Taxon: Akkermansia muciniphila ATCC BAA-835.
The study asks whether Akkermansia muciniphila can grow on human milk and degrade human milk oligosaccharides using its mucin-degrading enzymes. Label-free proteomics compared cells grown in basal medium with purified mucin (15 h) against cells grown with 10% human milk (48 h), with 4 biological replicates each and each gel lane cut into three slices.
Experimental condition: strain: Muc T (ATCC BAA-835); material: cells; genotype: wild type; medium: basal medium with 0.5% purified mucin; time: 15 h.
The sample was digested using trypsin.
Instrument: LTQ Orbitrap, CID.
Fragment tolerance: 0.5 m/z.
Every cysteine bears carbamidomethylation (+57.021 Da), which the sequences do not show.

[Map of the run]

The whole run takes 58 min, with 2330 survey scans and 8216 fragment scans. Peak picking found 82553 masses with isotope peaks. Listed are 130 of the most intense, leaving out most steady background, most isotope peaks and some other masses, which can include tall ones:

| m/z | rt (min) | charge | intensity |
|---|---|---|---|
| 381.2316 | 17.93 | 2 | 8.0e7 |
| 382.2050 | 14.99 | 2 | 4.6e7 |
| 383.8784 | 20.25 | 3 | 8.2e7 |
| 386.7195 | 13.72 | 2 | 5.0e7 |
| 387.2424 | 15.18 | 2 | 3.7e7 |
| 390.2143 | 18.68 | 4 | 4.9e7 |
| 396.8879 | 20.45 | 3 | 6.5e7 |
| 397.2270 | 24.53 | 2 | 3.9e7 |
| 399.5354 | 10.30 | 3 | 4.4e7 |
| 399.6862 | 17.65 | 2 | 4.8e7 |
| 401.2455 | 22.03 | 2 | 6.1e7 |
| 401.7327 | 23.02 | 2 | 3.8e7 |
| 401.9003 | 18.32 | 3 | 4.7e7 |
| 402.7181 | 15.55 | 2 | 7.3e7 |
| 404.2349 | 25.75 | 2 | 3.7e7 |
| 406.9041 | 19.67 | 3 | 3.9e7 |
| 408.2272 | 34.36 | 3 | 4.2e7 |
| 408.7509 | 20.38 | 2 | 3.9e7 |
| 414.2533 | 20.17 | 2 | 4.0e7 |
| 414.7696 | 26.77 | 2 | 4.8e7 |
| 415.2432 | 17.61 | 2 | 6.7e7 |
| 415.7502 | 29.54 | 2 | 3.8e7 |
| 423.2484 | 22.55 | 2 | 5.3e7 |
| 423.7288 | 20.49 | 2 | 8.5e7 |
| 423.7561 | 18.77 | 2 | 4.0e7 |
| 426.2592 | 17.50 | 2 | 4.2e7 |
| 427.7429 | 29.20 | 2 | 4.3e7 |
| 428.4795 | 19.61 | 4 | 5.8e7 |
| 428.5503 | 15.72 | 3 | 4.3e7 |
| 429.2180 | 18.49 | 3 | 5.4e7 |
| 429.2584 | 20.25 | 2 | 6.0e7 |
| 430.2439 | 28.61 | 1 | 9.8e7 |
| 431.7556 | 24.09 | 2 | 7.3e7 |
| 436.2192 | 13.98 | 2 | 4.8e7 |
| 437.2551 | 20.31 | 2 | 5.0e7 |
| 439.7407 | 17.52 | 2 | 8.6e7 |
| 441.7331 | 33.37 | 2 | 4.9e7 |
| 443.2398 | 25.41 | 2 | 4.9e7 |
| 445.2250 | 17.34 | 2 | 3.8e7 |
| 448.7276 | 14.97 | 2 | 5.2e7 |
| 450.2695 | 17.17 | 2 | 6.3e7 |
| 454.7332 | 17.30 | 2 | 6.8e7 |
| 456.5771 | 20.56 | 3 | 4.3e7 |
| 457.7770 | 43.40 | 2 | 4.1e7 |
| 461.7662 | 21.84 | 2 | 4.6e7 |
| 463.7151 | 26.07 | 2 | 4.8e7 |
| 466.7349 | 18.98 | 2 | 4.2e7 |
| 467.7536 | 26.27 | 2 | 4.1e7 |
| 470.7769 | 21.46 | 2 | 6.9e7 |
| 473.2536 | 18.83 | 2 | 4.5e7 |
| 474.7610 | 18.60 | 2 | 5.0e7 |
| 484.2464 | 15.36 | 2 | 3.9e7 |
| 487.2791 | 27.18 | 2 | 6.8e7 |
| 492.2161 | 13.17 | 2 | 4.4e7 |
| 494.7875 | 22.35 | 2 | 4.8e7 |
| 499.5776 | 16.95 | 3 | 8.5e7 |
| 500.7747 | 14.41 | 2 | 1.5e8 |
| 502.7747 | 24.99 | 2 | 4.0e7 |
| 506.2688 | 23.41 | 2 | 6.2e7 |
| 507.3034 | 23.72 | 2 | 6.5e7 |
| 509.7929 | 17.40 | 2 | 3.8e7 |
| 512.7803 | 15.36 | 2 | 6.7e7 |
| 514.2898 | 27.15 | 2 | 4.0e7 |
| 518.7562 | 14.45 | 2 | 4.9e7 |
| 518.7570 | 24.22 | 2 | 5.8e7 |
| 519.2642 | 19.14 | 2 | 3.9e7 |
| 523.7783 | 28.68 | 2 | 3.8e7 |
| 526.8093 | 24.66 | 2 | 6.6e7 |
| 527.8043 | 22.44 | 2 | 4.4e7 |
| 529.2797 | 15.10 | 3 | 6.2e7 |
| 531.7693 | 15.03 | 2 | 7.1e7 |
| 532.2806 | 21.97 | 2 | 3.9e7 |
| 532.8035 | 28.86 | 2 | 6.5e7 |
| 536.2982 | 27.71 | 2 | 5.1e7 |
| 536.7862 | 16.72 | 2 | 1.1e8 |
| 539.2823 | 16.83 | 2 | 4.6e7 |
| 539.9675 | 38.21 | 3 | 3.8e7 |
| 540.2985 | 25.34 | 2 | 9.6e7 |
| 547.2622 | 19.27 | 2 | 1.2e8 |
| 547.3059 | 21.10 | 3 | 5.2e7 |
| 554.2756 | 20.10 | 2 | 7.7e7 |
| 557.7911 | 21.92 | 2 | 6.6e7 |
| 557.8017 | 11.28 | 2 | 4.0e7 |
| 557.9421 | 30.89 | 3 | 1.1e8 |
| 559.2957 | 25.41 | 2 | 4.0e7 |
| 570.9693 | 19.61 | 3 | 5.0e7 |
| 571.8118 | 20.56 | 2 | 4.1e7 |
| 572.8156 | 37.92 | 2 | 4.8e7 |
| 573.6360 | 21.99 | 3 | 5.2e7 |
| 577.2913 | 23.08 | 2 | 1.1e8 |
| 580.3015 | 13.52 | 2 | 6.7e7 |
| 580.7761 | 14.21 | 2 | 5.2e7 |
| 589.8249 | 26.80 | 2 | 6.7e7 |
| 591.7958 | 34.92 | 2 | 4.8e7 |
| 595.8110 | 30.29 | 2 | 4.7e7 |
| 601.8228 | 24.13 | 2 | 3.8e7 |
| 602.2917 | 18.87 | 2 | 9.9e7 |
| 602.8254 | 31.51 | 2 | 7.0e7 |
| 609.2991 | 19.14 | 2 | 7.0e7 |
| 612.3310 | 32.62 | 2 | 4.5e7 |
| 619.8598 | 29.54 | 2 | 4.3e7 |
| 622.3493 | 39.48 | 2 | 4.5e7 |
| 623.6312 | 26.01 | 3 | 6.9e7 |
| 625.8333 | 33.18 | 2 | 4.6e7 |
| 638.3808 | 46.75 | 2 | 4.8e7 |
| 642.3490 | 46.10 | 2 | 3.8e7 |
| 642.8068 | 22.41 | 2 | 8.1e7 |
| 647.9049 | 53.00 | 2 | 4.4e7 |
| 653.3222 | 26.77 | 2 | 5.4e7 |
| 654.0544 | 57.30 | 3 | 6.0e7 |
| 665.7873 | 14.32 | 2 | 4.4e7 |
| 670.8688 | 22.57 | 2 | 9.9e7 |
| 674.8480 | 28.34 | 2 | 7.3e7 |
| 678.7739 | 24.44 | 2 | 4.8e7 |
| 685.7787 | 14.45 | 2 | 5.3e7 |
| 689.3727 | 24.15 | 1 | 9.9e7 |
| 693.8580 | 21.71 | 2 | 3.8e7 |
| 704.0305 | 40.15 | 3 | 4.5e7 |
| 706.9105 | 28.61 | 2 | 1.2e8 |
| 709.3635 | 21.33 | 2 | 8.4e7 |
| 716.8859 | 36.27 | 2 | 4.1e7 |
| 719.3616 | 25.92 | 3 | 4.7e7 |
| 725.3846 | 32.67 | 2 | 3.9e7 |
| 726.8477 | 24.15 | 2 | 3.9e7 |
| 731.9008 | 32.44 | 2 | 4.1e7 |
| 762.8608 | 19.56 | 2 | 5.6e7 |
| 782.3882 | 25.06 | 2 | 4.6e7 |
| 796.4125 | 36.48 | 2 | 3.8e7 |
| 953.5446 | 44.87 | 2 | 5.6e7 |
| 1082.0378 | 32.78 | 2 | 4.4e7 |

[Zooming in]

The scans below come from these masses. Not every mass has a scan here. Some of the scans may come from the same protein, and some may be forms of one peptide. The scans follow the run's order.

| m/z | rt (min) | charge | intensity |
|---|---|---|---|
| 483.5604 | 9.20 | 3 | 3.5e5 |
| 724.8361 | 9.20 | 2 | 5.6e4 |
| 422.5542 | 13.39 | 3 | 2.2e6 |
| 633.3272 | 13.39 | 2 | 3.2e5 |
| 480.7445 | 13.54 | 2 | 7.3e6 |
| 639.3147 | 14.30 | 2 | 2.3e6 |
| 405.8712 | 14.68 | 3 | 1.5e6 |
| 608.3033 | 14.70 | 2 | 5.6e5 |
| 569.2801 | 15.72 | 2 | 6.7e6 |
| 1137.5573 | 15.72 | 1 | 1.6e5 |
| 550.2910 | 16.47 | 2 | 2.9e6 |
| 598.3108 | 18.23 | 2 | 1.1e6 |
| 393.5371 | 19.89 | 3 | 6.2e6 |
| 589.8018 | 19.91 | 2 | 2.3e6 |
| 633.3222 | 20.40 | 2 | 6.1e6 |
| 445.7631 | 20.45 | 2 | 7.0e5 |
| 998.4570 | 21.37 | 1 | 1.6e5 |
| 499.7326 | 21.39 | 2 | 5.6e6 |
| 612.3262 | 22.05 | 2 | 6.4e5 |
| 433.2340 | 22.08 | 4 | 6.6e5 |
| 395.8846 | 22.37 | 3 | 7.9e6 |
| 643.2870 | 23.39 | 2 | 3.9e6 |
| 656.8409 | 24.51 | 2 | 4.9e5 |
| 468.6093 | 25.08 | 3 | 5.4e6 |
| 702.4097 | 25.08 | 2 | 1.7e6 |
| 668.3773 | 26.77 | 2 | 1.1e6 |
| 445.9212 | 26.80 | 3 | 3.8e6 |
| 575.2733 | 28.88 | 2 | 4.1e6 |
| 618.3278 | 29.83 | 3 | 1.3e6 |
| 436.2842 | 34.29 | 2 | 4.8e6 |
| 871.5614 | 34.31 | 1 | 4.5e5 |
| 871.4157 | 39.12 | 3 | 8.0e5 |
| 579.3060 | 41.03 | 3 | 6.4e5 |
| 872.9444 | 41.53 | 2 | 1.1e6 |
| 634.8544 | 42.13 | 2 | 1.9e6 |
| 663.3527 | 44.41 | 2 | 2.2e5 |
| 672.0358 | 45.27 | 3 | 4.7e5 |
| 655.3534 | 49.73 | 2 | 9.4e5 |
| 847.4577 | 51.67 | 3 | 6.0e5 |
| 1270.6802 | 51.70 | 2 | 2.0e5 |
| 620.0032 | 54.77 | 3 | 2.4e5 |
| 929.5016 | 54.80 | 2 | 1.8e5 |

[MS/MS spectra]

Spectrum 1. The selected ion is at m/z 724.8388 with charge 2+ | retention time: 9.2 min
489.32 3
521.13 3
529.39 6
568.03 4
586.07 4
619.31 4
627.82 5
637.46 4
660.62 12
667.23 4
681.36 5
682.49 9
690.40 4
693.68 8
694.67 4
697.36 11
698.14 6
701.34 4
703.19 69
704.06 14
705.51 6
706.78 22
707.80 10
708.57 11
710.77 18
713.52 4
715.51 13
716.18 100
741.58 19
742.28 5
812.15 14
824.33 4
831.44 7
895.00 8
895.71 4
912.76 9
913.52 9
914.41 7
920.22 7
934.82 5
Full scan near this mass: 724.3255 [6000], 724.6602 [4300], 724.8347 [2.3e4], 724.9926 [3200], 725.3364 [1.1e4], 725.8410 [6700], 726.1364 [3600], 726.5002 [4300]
Peak labels: y4+ = 529.39 | y6+ = 741.58 | y8+ = 913.52 | y11++ = 660.62 | b5+ = 637.46 | b6+ = 708.57 | b5-H2O+ = 619.31 | b6-H2O+ = 690.40 | p-H2O++ = 716.18
Best candidate: EYDKTAPDRQPE
Confidence in the match: confident
Source protein: Sulfatase (Amuc_1182, B2URC2)

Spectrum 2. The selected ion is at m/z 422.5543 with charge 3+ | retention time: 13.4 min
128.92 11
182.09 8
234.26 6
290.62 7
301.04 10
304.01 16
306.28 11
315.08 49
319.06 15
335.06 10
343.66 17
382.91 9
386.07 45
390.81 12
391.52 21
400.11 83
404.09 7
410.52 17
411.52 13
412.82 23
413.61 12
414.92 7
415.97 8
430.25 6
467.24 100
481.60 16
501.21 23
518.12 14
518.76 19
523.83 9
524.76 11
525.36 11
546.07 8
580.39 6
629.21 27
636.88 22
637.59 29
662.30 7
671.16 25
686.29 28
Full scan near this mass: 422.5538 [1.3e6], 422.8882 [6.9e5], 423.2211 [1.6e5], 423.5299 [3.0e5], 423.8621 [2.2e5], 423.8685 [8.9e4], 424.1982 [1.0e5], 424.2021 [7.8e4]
Peak labels: y2+ = 304.01 | y3+ = 467.24 | y3++ = 234.26 | y4+ = 580.39 | y4++ = 290.62 | y5++ = 319.06 | y9++ = 518.76 | b3+ = 301.04 | b4+ = 430.25 | b5+ = 501.21 | b6+ = 629.21 | b6++ = 315.08 | b7+ = 686.29 | b7++ = 343.66 | b8++ = 400.11 | b9++ = 481.60 | b10++ = 546.07 | b6-H2O++ = 306.28
Best candidate: KTAEAQGLYER
Confidence in the match: confident
Source protein: Tetratricopeptide TPR_2 repeat protein (Amuc_1240, B2URI0)

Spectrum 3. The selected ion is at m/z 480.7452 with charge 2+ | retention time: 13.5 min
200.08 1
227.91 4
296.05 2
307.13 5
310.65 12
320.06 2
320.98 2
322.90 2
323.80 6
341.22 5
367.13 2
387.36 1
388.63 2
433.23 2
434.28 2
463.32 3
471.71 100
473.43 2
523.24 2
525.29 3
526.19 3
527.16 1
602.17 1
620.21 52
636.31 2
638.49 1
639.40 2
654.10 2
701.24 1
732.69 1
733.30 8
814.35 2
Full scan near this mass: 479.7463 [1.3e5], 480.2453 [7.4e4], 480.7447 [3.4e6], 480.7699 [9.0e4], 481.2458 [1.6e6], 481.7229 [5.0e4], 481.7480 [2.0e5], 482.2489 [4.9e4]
Peak labels: y2+ = 307.13 | y5+ = 620.21 | y5++ = 310.65 | y6+ = 733.30 | y6++ = 367.13 | b3+ = 341.22 | b6-H2O+ = 636.31 | p-H2O++ = 471.71
Best candidate: QVIPTDCK
Confidence in the match: confident
Source protein: Beta sliding clamp (Amuc_0816, B2UQB4)

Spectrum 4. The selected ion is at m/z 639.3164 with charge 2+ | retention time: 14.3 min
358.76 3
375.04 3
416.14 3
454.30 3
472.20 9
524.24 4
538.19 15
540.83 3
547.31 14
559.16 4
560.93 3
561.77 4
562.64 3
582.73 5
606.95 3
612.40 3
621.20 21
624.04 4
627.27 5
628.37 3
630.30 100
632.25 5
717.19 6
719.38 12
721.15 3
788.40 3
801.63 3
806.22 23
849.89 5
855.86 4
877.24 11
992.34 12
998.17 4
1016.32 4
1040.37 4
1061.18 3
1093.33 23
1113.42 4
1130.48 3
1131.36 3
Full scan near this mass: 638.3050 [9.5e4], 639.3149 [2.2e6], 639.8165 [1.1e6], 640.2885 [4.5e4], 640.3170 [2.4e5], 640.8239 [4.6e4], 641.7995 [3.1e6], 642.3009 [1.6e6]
Peak labels: y3+ = 375.04 | y6+ = 632.25 | y7+ = 719.38 | y8+ = 806.22 | y9+ = 877.24 | y10+ = 992.34 | y11+ = 1093.33 | y11++ = 547.31 | y12++ = 582.73 | b5+ = 472.20 | b6+ = 559.16 | b8+ = 717.19 | b11+ = 1016.32 | b12+ = 1131.36 | y8-H2O+ = 788.40 | y11-H2O++ = 538.19 | b5-H2O+ = 454.30 | b12-H2O+ = 1113.42 | p-H2O++ = 630.30
Best candidate: LATDASSAGEIDK
Confidence in the match: confident
Source protein: Tetratricopeptide TPR_2 repeat protein (Amuc_1240, B2URI0)

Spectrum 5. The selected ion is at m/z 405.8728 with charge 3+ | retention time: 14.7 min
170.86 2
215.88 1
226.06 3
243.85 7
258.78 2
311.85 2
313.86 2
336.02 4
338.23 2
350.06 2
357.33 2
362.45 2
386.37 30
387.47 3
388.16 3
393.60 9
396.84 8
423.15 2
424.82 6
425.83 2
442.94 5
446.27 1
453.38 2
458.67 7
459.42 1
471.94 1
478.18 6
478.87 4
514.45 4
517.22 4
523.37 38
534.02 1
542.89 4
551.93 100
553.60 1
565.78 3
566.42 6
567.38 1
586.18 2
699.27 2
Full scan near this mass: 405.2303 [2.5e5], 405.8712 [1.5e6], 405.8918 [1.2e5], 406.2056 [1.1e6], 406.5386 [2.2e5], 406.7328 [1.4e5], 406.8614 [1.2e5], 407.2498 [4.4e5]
Peak labels: y6++ = 423.15 | y7++ = 458.67 | y8++ = 523.37 | y9++ = 551.93
Best candidate: LGEAYSEYRK
Confidence in the match: confident
Source protein: Tetratricopeptide TPR_2 repeat protein (Amuc_1240, B2URI0)

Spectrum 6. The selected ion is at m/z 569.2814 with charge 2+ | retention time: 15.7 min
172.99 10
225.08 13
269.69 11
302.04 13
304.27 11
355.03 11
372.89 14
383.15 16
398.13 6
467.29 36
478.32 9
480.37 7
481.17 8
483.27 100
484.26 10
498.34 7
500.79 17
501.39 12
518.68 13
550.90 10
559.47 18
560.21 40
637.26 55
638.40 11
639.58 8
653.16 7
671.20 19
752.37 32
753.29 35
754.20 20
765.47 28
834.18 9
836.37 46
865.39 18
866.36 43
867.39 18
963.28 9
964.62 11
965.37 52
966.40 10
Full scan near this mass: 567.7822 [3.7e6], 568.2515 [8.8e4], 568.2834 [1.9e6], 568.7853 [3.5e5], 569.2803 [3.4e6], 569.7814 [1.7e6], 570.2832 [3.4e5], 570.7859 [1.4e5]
Relative to scan 2, this peptide measures about 128.09 Da lighter. The peaks in common include scan 2's y2+, y3+ and y9++. Shifted by that mass: scan 2's b3+ to 172.99 (b2+ here), b4+ to 302.04 (b3+ here), b5+ to 372.89 (b4+ here), b6+ to 501.39 (b5+ here).
Peak labels: y2+ = 304.27 | y3+ = 467.29 | y5+ = 637.26 | y6+ = 765.47 | y6++ = 383.15 | y7+ = 836.37 | y8+ = 965.37 | y8++ = 483.27 | y9++ = 518.68 | b2+ = 172.99 | b3+ = 302.04 | b4+ = 372.89 | b5+ = 501.39 | b7+ = 671.20 | b8+ = 834.18 | b9+ = 963.28 | b4-H2O+ = 355.03 | b7-H2O+ = 653.16 | p-H2O++ = 560.21 | y5+ iso1 = 638.40 | y8+ iso1 = 966.40
Best candidate: TAEAQGLYER
Confidence in the match: confident
Source protein: Tetratricopeptide TPR_2 repeat protein (Amuc_1240, B2URI0)

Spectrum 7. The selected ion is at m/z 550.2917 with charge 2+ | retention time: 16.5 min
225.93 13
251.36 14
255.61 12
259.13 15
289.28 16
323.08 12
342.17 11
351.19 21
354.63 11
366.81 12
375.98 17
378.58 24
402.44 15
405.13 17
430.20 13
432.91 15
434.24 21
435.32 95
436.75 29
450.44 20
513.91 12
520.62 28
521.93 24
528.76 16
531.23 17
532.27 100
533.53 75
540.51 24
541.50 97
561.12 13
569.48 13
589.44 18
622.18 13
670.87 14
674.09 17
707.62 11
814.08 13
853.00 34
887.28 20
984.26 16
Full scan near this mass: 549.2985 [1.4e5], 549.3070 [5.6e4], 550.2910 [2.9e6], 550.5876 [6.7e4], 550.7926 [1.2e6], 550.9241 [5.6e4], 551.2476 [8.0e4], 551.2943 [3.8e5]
Peak labels: y2+ = 289.28 | y8+ = 887.28 | b3+ = 342.17 | b5+ = 540.51 | y8-H2O++ = 435.32 | p-H2O++ = 541.50
Best candidate: VLETPGVDNR
Confidence in the match: doubtful
Source protein: Tetratricopeptide TPR_2 repeat protein (Amuc_1240, B2URI0), if the peptide is right

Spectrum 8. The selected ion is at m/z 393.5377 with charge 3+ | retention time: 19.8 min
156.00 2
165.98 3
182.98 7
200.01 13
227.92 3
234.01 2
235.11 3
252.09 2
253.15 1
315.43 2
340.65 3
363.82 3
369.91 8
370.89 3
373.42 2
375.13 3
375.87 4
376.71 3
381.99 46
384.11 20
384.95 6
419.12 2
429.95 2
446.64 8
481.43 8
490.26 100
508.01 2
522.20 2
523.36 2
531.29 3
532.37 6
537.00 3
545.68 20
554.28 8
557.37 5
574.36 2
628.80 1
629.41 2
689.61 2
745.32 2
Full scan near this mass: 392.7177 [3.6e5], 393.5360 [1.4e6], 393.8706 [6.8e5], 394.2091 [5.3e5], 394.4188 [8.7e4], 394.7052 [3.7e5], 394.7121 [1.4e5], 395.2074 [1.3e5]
Peak labels: y6+ = 745.32 | y7++ = 446.64 | y8++ = 490.26 | y9++ = 554.28 | y9+++ = 369.91 | b2+ = 200.01 | b2-NH3+ = 182.98 | b8++ or y8-H2O++ = 481.43 | y9-H2O++ or y9-NH3++ = 545.68
Best candidate: AQSFLNHYAK
Confidence in the match: confident
Source protein: Tetratricopeptide TPR_2 repeat protein (Amuc_1240, B2URI0)

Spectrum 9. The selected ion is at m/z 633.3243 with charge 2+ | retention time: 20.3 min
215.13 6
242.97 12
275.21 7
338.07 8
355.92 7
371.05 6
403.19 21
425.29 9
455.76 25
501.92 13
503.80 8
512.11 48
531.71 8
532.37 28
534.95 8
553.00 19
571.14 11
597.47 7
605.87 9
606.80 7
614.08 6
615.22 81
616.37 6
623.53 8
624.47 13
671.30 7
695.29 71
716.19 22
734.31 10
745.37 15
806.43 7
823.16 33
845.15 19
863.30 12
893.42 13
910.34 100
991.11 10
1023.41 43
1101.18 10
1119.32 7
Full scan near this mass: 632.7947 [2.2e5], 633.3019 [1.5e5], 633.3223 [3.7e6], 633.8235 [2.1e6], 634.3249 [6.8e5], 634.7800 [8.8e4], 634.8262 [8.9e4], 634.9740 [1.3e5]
Peak labels: y2+ = 275.21 | y3+ = 403.19 | y4+ = 532.37 | y5+ = 695.29 | y6+ = 823.16 | y7+ = 910.34 | y7++ = 455.76 | y8+ = 1023.41 | y8++ = 512.11 | b2+ = 242.97 | b3+ = 355.92 | b5+ = 571.14 | b6+ = 734.31 | b7+ = 863.30 | b9+ = 1119.32 | y6-NH3+ = 806.43 | y7-NH3+ = 893.42 | b3-H2O+ = 338.07 | b4-H2O+ = 425.29 | b6-H2O+ = 716.19 | b7-H2O+ = 845.15 | a2+ = 215.13 | p-H2O++ = 624.47
Best candidate: EILSQYEQQK
Confidence in the match: confident
Source protein: Tetratricopeptide TPR_2 repeat protein (Amuc_1240, B2URI0)

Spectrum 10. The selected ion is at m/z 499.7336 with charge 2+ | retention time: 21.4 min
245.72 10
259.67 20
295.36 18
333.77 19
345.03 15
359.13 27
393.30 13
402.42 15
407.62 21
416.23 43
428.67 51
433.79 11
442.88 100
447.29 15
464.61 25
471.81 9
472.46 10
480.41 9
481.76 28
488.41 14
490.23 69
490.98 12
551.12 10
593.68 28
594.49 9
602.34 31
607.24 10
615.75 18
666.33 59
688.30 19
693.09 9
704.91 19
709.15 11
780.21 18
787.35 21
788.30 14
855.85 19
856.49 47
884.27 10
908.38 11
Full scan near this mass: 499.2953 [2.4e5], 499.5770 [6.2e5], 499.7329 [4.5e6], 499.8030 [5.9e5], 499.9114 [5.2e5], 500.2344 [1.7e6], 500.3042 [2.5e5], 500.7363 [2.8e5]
Peak labels: y6+ = 709.15 | y7+ = 856.49 | y7++ = 428.67 | b7-NH3+ = 688.30 | p-H2O++ = 490.23
Best candidate: AAFDQGDFK
Confidence in the match: fairly confident
Source protein: Tetratricopeptide TPR_2 repeat protein (Amuc_1240, B2URI0)

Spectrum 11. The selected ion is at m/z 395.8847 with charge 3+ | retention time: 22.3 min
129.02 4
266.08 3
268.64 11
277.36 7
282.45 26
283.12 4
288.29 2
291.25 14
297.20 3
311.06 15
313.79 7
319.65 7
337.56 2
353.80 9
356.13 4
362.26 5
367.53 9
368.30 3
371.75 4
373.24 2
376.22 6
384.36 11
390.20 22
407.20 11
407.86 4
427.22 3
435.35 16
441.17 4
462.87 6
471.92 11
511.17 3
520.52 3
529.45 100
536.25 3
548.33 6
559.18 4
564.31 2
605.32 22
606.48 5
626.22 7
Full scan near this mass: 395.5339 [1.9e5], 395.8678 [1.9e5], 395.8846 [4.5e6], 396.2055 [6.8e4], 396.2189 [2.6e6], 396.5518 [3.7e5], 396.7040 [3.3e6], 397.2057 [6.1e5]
Peak labels: y2+ = 288.29 | y3+ = 435.35 | y4+ = 548.33 | y5+ = 605.32 | y6++ = 371.75 | y7++ = 407.20 | y8++ = 471.92 | y9++ = 529.45 | b3+ = 373.24 | b5++ = 291.25 | b6++ = 319.65 | b7++ = 376.22 | b3-NH3+ = 356.13 | b6-H2O++ or b6-NH3++ = 311.06 | b7-H2O++ or b7-NH3++ = 367.53 | p-H2O+++ = 390.20 | y5+ iso1 = 606.48
Best candidate: KDEAHGLFLR
Confidence in the match: confident
Source protein: Tetratricopeptide TPR_2 repeat protein (Amuc_1240, B2URI0)

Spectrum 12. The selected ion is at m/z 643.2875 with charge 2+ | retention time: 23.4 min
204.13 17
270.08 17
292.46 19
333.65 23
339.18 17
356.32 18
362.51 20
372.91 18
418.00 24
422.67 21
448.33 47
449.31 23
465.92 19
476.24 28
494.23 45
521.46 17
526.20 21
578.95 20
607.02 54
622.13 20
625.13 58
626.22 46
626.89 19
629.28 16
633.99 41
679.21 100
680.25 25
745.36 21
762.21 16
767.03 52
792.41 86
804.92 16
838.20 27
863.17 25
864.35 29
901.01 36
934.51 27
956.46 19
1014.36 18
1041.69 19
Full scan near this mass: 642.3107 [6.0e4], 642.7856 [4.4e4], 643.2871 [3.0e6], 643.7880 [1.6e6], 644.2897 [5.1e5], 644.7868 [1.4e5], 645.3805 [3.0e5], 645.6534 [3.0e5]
Peak labels: y4+ = 448.33 | y6+ = 679.21 | y7+ = 792.41 | y8+ = 863.17 | y9+ = 934.51 | b5+ = 494.23 | b6+ = 607.02 | b7+ = 767.03 | b8+ = 838.20 | b5-H2O+ = 476.24 | p-H2O++ = 633.99 | y6+ iso1 = 680.25
Best candidate: MGYAALCADTGR
Confidence in the match: confident
Source protein: Tetratricopeptide TPR_2 repeat protein (Amuc_1240, B2URI0)

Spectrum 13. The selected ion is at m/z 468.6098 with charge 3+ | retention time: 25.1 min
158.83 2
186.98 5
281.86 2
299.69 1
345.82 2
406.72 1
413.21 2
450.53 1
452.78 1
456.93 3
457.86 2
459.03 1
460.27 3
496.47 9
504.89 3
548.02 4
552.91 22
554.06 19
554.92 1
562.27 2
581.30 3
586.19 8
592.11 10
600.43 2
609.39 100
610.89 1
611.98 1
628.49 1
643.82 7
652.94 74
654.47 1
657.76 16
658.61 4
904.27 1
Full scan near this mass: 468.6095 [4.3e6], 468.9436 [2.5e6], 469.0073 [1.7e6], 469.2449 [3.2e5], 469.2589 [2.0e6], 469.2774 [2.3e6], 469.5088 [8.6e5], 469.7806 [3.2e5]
Peak labels: y9++ = 496.47 | y10++ = 552.91 | y11++ = 609.39 | y12++ = 652.94 | b2+ = 186.98 | y12-H2O++ = 643.82 | b6-H2O+ = 581.30
Best candidate: VSLLSVDKSTNIK
Confidence in the match: confident
Source protein: Beta sliding clamp (Amuc_0816, B2UQB4)

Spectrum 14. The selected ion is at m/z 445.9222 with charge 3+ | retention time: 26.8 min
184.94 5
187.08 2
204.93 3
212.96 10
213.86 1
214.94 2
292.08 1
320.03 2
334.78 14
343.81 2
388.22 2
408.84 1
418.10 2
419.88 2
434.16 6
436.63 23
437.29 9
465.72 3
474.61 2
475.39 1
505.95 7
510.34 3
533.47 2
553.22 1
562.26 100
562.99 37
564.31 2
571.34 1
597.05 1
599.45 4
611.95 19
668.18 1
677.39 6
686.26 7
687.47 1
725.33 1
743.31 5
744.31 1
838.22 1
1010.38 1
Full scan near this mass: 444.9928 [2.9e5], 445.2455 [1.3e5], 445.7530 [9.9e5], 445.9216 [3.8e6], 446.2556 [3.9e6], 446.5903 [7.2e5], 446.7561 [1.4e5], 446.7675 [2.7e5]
Peak labels: y9++ = 505.95 | y10++ = 562.26 | y11++ = 611.95 | b2+ = 212.96
Best candidate: IVLGDISYAEKK
Confidence in the match: confident
Source protein: Tetratricopeptide TPR_2 repeat protein (Amuc_1240, B2URI0)

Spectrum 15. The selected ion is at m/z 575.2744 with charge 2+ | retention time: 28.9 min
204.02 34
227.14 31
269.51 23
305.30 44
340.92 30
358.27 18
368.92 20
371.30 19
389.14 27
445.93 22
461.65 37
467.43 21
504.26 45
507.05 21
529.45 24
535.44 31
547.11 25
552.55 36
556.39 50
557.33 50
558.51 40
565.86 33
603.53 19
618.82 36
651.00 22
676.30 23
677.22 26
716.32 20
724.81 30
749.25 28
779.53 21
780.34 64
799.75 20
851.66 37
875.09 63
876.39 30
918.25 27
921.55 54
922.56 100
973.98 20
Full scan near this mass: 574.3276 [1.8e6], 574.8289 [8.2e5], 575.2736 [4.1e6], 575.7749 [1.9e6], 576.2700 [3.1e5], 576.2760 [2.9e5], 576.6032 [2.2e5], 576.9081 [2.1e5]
Peak labels: y6+ = 716.32 | y7+ = 876.39 | y8++ = 504.26 | b5+ = 547.11 | b6+ = 676.30 | b8+ = 918.25 | p-H2O++ = 565.86
Best candidate: AAMCLEELGR
Confidence in the match: confident
Source protein: Tetratricopeptide TPR_2 repeat protein (Amuc_1240, B2URI0)

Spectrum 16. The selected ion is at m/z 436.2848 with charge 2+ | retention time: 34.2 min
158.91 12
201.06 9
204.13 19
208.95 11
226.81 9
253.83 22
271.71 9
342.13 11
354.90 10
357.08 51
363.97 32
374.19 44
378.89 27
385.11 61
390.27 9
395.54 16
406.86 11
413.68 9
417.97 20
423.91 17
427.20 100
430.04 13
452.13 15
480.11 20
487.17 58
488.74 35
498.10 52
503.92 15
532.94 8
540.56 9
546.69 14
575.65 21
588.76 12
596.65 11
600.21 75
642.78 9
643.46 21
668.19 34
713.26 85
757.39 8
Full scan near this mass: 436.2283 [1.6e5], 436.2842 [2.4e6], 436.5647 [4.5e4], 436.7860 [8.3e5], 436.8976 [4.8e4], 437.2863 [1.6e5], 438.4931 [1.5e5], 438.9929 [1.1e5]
Peak labels: y2+ = 204.13 | y4+ = 374.19 | y5+ = 487.17 | y6+ = 600.21 | y7+ = 713.26 | b2+ = 158.91 | b4+ = 385.11 | b5+ = 498.10 | b7+ = 668.19 | b5-H2O+ = 480.11 | p-H2O++ = 427.20
Best candidate: ASILLGLGK
Confidence in the match: confident
Source protein: Tetratricopeptide TPR_2 repeat protein (Amuc_1240, B2URI0)

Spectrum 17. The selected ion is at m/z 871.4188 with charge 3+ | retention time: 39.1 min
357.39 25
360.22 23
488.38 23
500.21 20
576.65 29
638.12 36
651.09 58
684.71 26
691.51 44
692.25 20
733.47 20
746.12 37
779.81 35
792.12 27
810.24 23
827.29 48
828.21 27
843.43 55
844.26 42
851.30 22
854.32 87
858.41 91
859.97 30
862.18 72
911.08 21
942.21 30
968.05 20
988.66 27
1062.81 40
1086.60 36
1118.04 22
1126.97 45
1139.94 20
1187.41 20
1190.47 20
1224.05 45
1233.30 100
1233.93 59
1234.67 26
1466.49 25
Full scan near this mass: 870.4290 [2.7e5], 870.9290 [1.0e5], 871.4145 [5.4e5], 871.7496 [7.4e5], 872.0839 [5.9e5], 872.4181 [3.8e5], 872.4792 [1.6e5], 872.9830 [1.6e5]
Peak labels: y3+ = 360.22 | y4+ = 488.38 | y9+ = 1086.60 | y10+ = 1187.41 | b16++ = 942.21 | b18++ = 1062.81 | b19++ = 1126.97 | b21++ = 1233.30 | b19-H2O++ = 1118.04
Best candidate: DLETADKYMTWATQNDQLQNVK
Confidence in the match: fairly confident
Source protein: Tetratricopeptide TPR_2 repeat protein (Amuc_1240, B2URI0)

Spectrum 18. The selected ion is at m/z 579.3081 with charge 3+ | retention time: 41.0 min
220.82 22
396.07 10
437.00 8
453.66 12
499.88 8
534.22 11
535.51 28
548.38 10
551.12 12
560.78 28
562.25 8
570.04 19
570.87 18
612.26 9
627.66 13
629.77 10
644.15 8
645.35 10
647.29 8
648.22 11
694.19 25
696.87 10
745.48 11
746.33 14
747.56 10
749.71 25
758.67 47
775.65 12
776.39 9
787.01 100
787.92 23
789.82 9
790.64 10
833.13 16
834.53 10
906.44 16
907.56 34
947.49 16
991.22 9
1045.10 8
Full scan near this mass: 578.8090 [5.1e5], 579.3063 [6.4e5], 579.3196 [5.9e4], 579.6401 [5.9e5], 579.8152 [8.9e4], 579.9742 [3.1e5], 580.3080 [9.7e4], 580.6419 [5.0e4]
Peak labels: y4+ = 534.22 | y5+ = 647.29 | y6+ = 746.33 | y7+ = 833.13 | y11++ = 629.77 | y12++ = 694.19 | y13++ = 758.67 | y14++ = 787.01 | b2+ = 220.82 | b7++ = 396.07 | b12++ = 645.35 | y13-H2O+++ = 499.88
Best candidate: YGEQVNVLSVLSYHK
Confidence in the match: confident
Source protein: Tetratricopeptide TPR_2 repeat protein (Amuc_1240, B2URI0)

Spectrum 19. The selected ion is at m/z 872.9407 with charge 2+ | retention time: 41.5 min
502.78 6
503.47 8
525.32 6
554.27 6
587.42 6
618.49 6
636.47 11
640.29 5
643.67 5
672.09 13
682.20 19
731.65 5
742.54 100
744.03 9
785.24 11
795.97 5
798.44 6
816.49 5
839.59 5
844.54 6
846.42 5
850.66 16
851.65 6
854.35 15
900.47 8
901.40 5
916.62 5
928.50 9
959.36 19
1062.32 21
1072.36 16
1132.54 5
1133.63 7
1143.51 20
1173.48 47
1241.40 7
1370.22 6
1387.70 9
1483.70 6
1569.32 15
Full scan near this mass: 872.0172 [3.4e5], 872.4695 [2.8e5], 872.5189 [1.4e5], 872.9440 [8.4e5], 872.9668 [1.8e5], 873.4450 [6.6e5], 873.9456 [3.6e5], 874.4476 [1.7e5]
Peak labels: y10+ = 1173.48 | y10++ = 587.42 | y11++ = 643.67 | b11+ = 1241.40 | b5-H2O+ = 554.27
Best candidate: ESIELPCGELLETVR
Confidence in the match: fairly confident
Source protein: Beta sliding clamp (Amuc_0816, B2UQB4)

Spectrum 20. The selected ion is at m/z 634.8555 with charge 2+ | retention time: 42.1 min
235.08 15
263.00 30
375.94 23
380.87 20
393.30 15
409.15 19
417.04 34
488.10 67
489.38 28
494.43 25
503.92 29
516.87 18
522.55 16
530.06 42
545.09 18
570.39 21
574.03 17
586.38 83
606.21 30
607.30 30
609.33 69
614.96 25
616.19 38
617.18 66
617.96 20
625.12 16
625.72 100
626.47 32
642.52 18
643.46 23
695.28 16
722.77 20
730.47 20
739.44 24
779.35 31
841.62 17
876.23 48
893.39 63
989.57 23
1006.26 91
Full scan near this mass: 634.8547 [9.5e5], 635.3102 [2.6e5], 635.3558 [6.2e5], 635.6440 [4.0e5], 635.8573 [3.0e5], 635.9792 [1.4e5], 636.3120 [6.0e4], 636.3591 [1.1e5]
Peak labels: y3+ = 409.15 | y5+ = 609.33 | y7+ = 779.35 | y8+ = 893.39 | y9+ = 1006.26 | y9++ = 503.92 | b2+ = 263.00 | b3+ = 375.94 | a2+ = 235.08 | p-H2O++ = 625.72
Best candidate: YVLNGISLSFR
Confidence in the match: confident
Source protein: Beta sliding clamp (Amuc_0816, B2UQB4)

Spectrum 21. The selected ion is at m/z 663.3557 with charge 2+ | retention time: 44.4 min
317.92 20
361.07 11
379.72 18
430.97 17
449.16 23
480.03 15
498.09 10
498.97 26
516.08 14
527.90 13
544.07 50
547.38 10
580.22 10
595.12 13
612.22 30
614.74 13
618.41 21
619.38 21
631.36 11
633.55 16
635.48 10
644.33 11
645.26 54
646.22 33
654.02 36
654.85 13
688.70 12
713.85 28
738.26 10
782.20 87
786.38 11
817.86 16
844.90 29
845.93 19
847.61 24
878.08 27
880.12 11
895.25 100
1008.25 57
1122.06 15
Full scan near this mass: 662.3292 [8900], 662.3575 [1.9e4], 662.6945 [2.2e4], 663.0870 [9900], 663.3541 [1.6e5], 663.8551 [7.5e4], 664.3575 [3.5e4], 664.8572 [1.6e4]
Peak labels: y4+ = 449.16 | y5+ = 612.22 | y7+ = 782.20 | y8+ = 895.25 | y9+ = 1008.25 | b3+ = 317.92 | b5+ = 544.07 | y5-NH3+ = 595.12 | a5+ = 516.08 | b4+ or y4-H2O+ = 430.97 | p-H2O++ = 654.02
Best candidate: M[Oxidation]GLLLGLYNMGK
Confidence in the match: confident
Source protein: Tetratricopeptide TPR_2 repeat protein (Amuc_1240, B2URI0)

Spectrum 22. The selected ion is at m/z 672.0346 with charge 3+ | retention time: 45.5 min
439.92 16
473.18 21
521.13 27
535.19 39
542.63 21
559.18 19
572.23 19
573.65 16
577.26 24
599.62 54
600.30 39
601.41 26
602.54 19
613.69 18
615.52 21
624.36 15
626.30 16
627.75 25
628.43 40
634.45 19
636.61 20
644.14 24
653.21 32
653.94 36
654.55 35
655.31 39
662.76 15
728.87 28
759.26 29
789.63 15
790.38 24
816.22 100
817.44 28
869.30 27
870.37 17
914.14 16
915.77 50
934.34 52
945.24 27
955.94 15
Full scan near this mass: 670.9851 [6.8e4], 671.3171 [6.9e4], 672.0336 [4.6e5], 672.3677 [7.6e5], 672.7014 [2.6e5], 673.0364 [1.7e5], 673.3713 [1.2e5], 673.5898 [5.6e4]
Peak labels: y7+ = 759.26 | y8+ = 816.22 | y9+ = 945.24 | y9++ = 473.18 | b11++ = 535.19 | b12++ = 599.62 | b13++ = 628.43 | b19++ = 934.34 | y6-H2O+ = 644.14
Best candidate: KTAEDALALGVEGPLMASLK
Confidence in the match: fairly confident
Source protein: Tetratricopeptide TPR_2 repeat protein (Amuc_1240, B2URI0)

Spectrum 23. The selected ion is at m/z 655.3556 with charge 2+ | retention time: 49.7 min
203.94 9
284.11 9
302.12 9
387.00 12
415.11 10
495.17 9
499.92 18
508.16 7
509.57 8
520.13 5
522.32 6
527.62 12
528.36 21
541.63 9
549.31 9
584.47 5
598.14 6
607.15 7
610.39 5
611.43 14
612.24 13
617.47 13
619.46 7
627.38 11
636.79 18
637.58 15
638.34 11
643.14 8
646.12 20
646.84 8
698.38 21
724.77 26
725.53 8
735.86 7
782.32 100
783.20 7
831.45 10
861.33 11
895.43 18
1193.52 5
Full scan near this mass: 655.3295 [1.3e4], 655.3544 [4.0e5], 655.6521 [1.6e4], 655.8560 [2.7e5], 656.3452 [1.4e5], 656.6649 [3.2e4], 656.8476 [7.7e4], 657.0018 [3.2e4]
Against scan 21, this peptide measures about 16.00 Da lighter. The peaks in common include scan 21's y5+, y7+ and y8+. Moved by the same mass: that scan's b3+ to 302.12, b5+ to 528.36.
Peak labels: y5+ = 612.24 | y7+ = 782.32 | y8+ = 895.43 | b3+ = 302.12 | b4+ = 415.11 | b5+ = 528.36 | b7+ = 698.38 | b8+ = 861.33 | b3-H2O+ = 284.11 | p-H2O++ = 646.12 | y7+ iso1 = 783.20
Best candidate: MGLLLGLYNMGK
Confidence in the match: confident
Source protein: Tetratricopeptide TPR_2 repeat protein (Amuc_1240, B2URI0)

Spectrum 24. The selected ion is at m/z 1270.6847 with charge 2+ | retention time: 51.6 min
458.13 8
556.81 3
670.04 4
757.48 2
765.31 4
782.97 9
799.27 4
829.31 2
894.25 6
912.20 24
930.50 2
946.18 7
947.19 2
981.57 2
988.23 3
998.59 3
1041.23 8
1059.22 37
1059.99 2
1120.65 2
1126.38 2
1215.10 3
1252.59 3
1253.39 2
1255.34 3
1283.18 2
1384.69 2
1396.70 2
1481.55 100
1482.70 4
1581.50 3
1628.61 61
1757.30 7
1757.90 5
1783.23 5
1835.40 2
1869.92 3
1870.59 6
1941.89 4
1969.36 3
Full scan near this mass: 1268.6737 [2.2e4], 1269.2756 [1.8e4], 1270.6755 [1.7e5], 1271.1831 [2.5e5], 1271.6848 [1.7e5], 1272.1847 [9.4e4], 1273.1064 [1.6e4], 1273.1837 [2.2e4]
Peak labels: y4+ = 458.13 | y9+ = 998.59 | y10+ = 1126.38 | y11+ = 1255.34 | y12+ = 1384.69 | y13+ = 1481.55 | y14+ = 1628.61 | y17+ = 1941.89 | b7+ = 670.04 | b8+ = 782.97 | b9+ = 912.20 | b10+ = 1059.22 | b8-H2O+ = 765.31 | b9-H2O+ = 894.25 | b10-H2O+ = 1041.23 | y13+ iso1 = 1482.70
Best candidate: LALAETALEFPEEQQLDAILPTK
Confidence in the match: confident
Source protein: Beta sliding clamp (Amuc_0816, B2UQB4)

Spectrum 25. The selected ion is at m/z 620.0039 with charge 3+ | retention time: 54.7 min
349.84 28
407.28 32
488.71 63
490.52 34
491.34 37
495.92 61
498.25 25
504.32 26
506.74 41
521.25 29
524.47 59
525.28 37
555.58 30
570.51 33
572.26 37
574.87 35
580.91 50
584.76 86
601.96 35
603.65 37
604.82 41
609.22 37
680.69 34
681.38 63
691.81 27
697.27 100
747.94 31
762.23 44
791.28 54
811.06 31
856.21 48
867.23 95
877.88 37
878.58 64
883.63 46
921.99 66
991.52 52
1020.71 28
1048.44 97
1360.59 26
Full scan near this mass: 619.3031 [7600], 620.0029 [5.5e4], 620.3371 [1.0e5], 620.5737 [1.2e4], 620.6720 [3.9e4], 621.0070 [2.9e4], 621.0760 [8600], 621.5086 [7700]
Peak labels: y4+ = 498.25 | y6+ = 697.27 | y8+ = 867.23 | y9++ = 490.52 | b8+ = 878.58 | b9+ = 991.52 | b10+ = 1048.44 | b13+ = 1360.59 | b13++ = 681.38 | b14++ = 762.23 | b15++ = 791.28 | b16++ = 856.21 | b11-H2O++ = 572.26
Best candidate: VPDVIPAWLGLQAYGMK
Confidence in the match: fairly confident
Source protein: Tetratricopeptide TPR_2 repeat protein (Amuc_1240, B2URI0)

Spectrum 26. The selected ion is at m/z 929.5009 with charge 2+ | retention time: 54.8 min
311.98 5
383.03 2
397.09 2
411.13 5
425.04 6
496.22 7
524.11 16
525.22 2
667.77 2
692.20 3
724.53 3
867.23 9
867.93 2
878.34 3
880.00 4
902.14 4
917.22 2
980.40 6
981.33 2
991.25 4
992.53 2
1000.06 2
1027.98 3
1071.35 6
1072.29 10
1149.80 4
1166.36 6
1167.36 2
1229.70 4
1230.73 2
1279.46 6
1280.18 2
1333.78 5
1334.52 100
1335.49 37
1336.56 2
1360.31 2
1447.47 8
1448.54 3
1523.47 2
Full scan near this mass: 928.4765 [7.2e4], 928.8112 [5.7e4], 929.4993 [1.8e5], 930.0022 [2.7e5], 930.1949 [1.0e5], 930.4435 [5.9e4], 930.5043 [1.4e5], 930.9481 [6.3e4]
Same neutral mass as scan 25, in a different charge state and at about the same time. Recurring here: that scan's b8+, b9+ and y8+.
Peak labels: y8+ = 867.23 | y9+ = 980.40 | y10+ = 1166.36 | y12+ = 1334.52 | y12++ = 667.77 | y13+ = 1447.47 | y16++ = 880.00 | b3+ = 311.98 | b4+ = 411.13 | b5+ = 524.11 | b7+ = 692.20 | b8+ = 878.34 | b9+ = 991.25 | a4+ = 383.03 | a5+ = 496.22 | b5+ iso1 = 525.22 | y9+ iso1 = 981.33 | y10+ iso1 = 1167.36 | y12+ iso1 = 1335.49 | y13+ iso1 = 1448.54
Best candidate: VPDVIPAWLGLQAYGMK
Confidence in the match: confident
Source protein: Tetratricopeptide TPR_2 repeat protein (Amuc_1240, B2URI0)

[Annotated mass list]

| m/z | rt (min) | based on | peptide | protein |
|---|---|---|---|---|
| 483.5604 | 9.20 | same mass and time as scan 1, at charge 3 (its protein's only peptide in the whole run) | EYDKTAPDRQPE | Sulfatase (B2URC2) (rests on one peptide) |
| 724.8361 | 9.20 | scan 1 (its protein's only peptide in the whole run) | EYDKTAPDRQPE | Sulfatase (B2URC2) (rests on one peptide) |
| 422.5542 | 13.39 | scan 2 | KTAEAQGLYER | Tetratricopeptide TPR_2 repeat protein (B2URI0) |
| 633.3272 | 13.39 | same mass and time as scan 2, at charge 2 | KTAEAQGLYER | Tetratricopeptide TPR_2 repeat protein (B2URI0) |
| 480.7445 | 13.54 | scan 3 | QVIPTDCK | Beta sliding clamp (B2UQB4) |
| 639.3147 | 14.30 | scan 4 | LATDASSAGEIDK | Tetratricopeptide TPR_2 repeat protein (B2URI0) |
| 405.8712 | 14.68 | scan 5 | LGEAYSEYRK | Tetratricopeptide TPR_2 repeat protein (B2URI0) |
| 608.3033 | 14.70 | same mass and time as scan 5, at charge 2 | LGEAYSEYRK | Tetratricopeptide TPR_2 repeat protein (B2URI0) |
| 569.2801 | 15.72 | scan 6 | TAEAQGLYER | Tetratricopeptide TPR_2 repeat protein (B2URI0) |
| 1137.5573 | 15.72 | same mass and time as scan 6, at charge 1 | TAEAQGLYER | Tetratricopeptide TPR_2 repeat protein (B2URI0) |
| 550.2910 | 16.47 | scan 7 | VLETPGVDNR (only a guess) | Tetratricopeptide TPR_2 repeat protein (B2URI0), if the peptide is right |
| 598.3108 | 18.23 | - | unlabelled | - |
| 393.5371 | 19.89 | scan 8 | AQSFLNHYAK | Tetratricopeptide TPR_2 repeat protein (B2URI0) |
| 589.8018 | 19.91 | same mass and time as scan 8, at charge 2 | AQSFLNHYAK | Tetratricopeptide TPR_2 repeat protein (B2URI0) |
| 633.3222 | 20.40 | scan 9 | EILSQYEQQK | Tetratricopeptide TPR_2 repeat protein (B2URI0) |
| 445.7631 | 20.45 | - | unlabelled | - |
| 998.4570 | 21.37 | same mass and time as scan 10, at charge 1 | AAFDQGDFK | Tetratricopeptide TPR_2 repeat protein (B2URI0) |
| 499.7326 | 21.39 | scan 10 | AAFDQGDFK | Tetratricopeptide TPR_2 repeat protein (B2URI0) |
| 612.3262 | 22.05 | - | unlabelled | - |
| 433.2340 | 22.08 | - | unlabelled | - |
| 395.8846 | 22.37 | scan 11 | KDEAHGLFLR | Tetratricopeptide TPR_2 repeat protein (B2URI0) |
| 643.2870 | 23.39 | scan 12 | MGYAALCADTGR | Tetratricopeptide TPR_2 repeat protein (B2URI0) |
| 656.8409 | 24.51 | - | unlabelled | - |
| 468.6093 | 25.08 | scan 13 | VSLLSVDKSTNIK | Beta sliding clamp (B2UQB4) |
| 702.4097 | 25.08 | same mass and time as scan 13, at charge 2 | VSLLSVDKSTNIK | Beta sliding clamp (B2UQB4) |
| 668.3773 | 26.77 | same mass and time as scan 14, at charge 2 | IVLGDISYAEKK | Tetratricopeptide TPR_2 repeat protein (B2URI0) |
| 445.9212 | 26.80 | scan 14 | IVLGDISYAEKK | Tetratricopeptide TPR_2 repeat protein (B2URI0) |
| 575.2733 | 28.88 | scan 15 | AAMCLEELGR | Tetratricopeptide TPR_2 repeat protein (B2URI0) |
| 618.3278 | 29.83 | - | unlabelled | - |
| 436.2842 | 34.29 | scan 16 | ASILLGLGK | Tetratricopeptide TPR_2 repeat protein (B2URI0) |
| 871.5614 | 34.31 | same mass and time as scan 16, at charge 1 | ASILLGLGK | Tetratricopeptide TPR_2 repeat protein (B2URI0) |
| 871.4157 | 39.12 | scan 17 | DLETADKYMTWATQNDQLQNVK | Tetratricopeptide TPR_2 repeat protein (B2URI0) |
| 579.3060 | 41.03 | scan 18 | YGEQVNVLSVLSYHK | Tetratricopeptide TPR_2 repeat protein (B2URI0) |
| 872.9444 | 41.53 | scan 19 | ESIELPCGELLETVR | Beta sliding clamp (B2UQB4) |
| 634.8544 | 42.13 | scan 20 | YVLNGISLSFR | Beta sliding clamp (B2UQB4) |
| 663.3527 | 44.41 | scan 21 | M[Oxidation]GLLLGLYNMGK | Tetratricopeptide TPR_2 repeat protein (B2URI0) |
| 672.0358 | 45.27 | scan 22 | KTAEDALALGVEGPLMASLK | Tetratricopeptide TPR_2 repeat protein (B2URI0) |
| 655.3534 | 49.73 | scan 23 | MGLLLGLYNMGK | Tetratricopeptide TPR_2 repeat protein (B2URI0) |
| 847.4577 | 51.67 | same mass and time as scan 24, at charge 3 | LALAETALEFPEEQQLDAILPTK | Beta sliding clamp (B2UQB4) |
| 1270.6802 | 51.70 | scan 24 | LALAETALEFPEEQQLDAILPTK | Beta sliding clamp (B2UQB4) |
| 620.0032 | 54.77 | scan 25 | VPDVIPAWLGLQAYGMK | Tetratricopeptide TPR_2 repeat protein (B2URI0) |
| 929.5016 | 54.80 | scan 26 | VPDVIPAWLGLQAYGMK | Tetratricopeptide TPR_2 repeat protein (B2URI0) |

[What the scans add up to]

- Scans 2, 4, 5, 6, 8, 9, 10, 11, 12, 14, 15, 16, 17, 18, 21, 22, 23, 25 and 26: 17 peptides of Tetratricopeptide TPR_2 repeat protein (Amuc_1240, B2URI0). These scans cover residues 82-101, 118-130, 191-212, 240-250, 266-277, 280-289, 359-368, 535-543, 560-574, 599-637, 682-690 and 696-727 of its 795 residues. Scan 7 may belong here too.
- Scans 3, 13, 19, 20 and 24: 5 peptides of Beta sliding clamp (Amuc_0816, B2UQB4). These scans cover residues 152-162, 176-198, 245-267 and 269-281 of its 366 residues.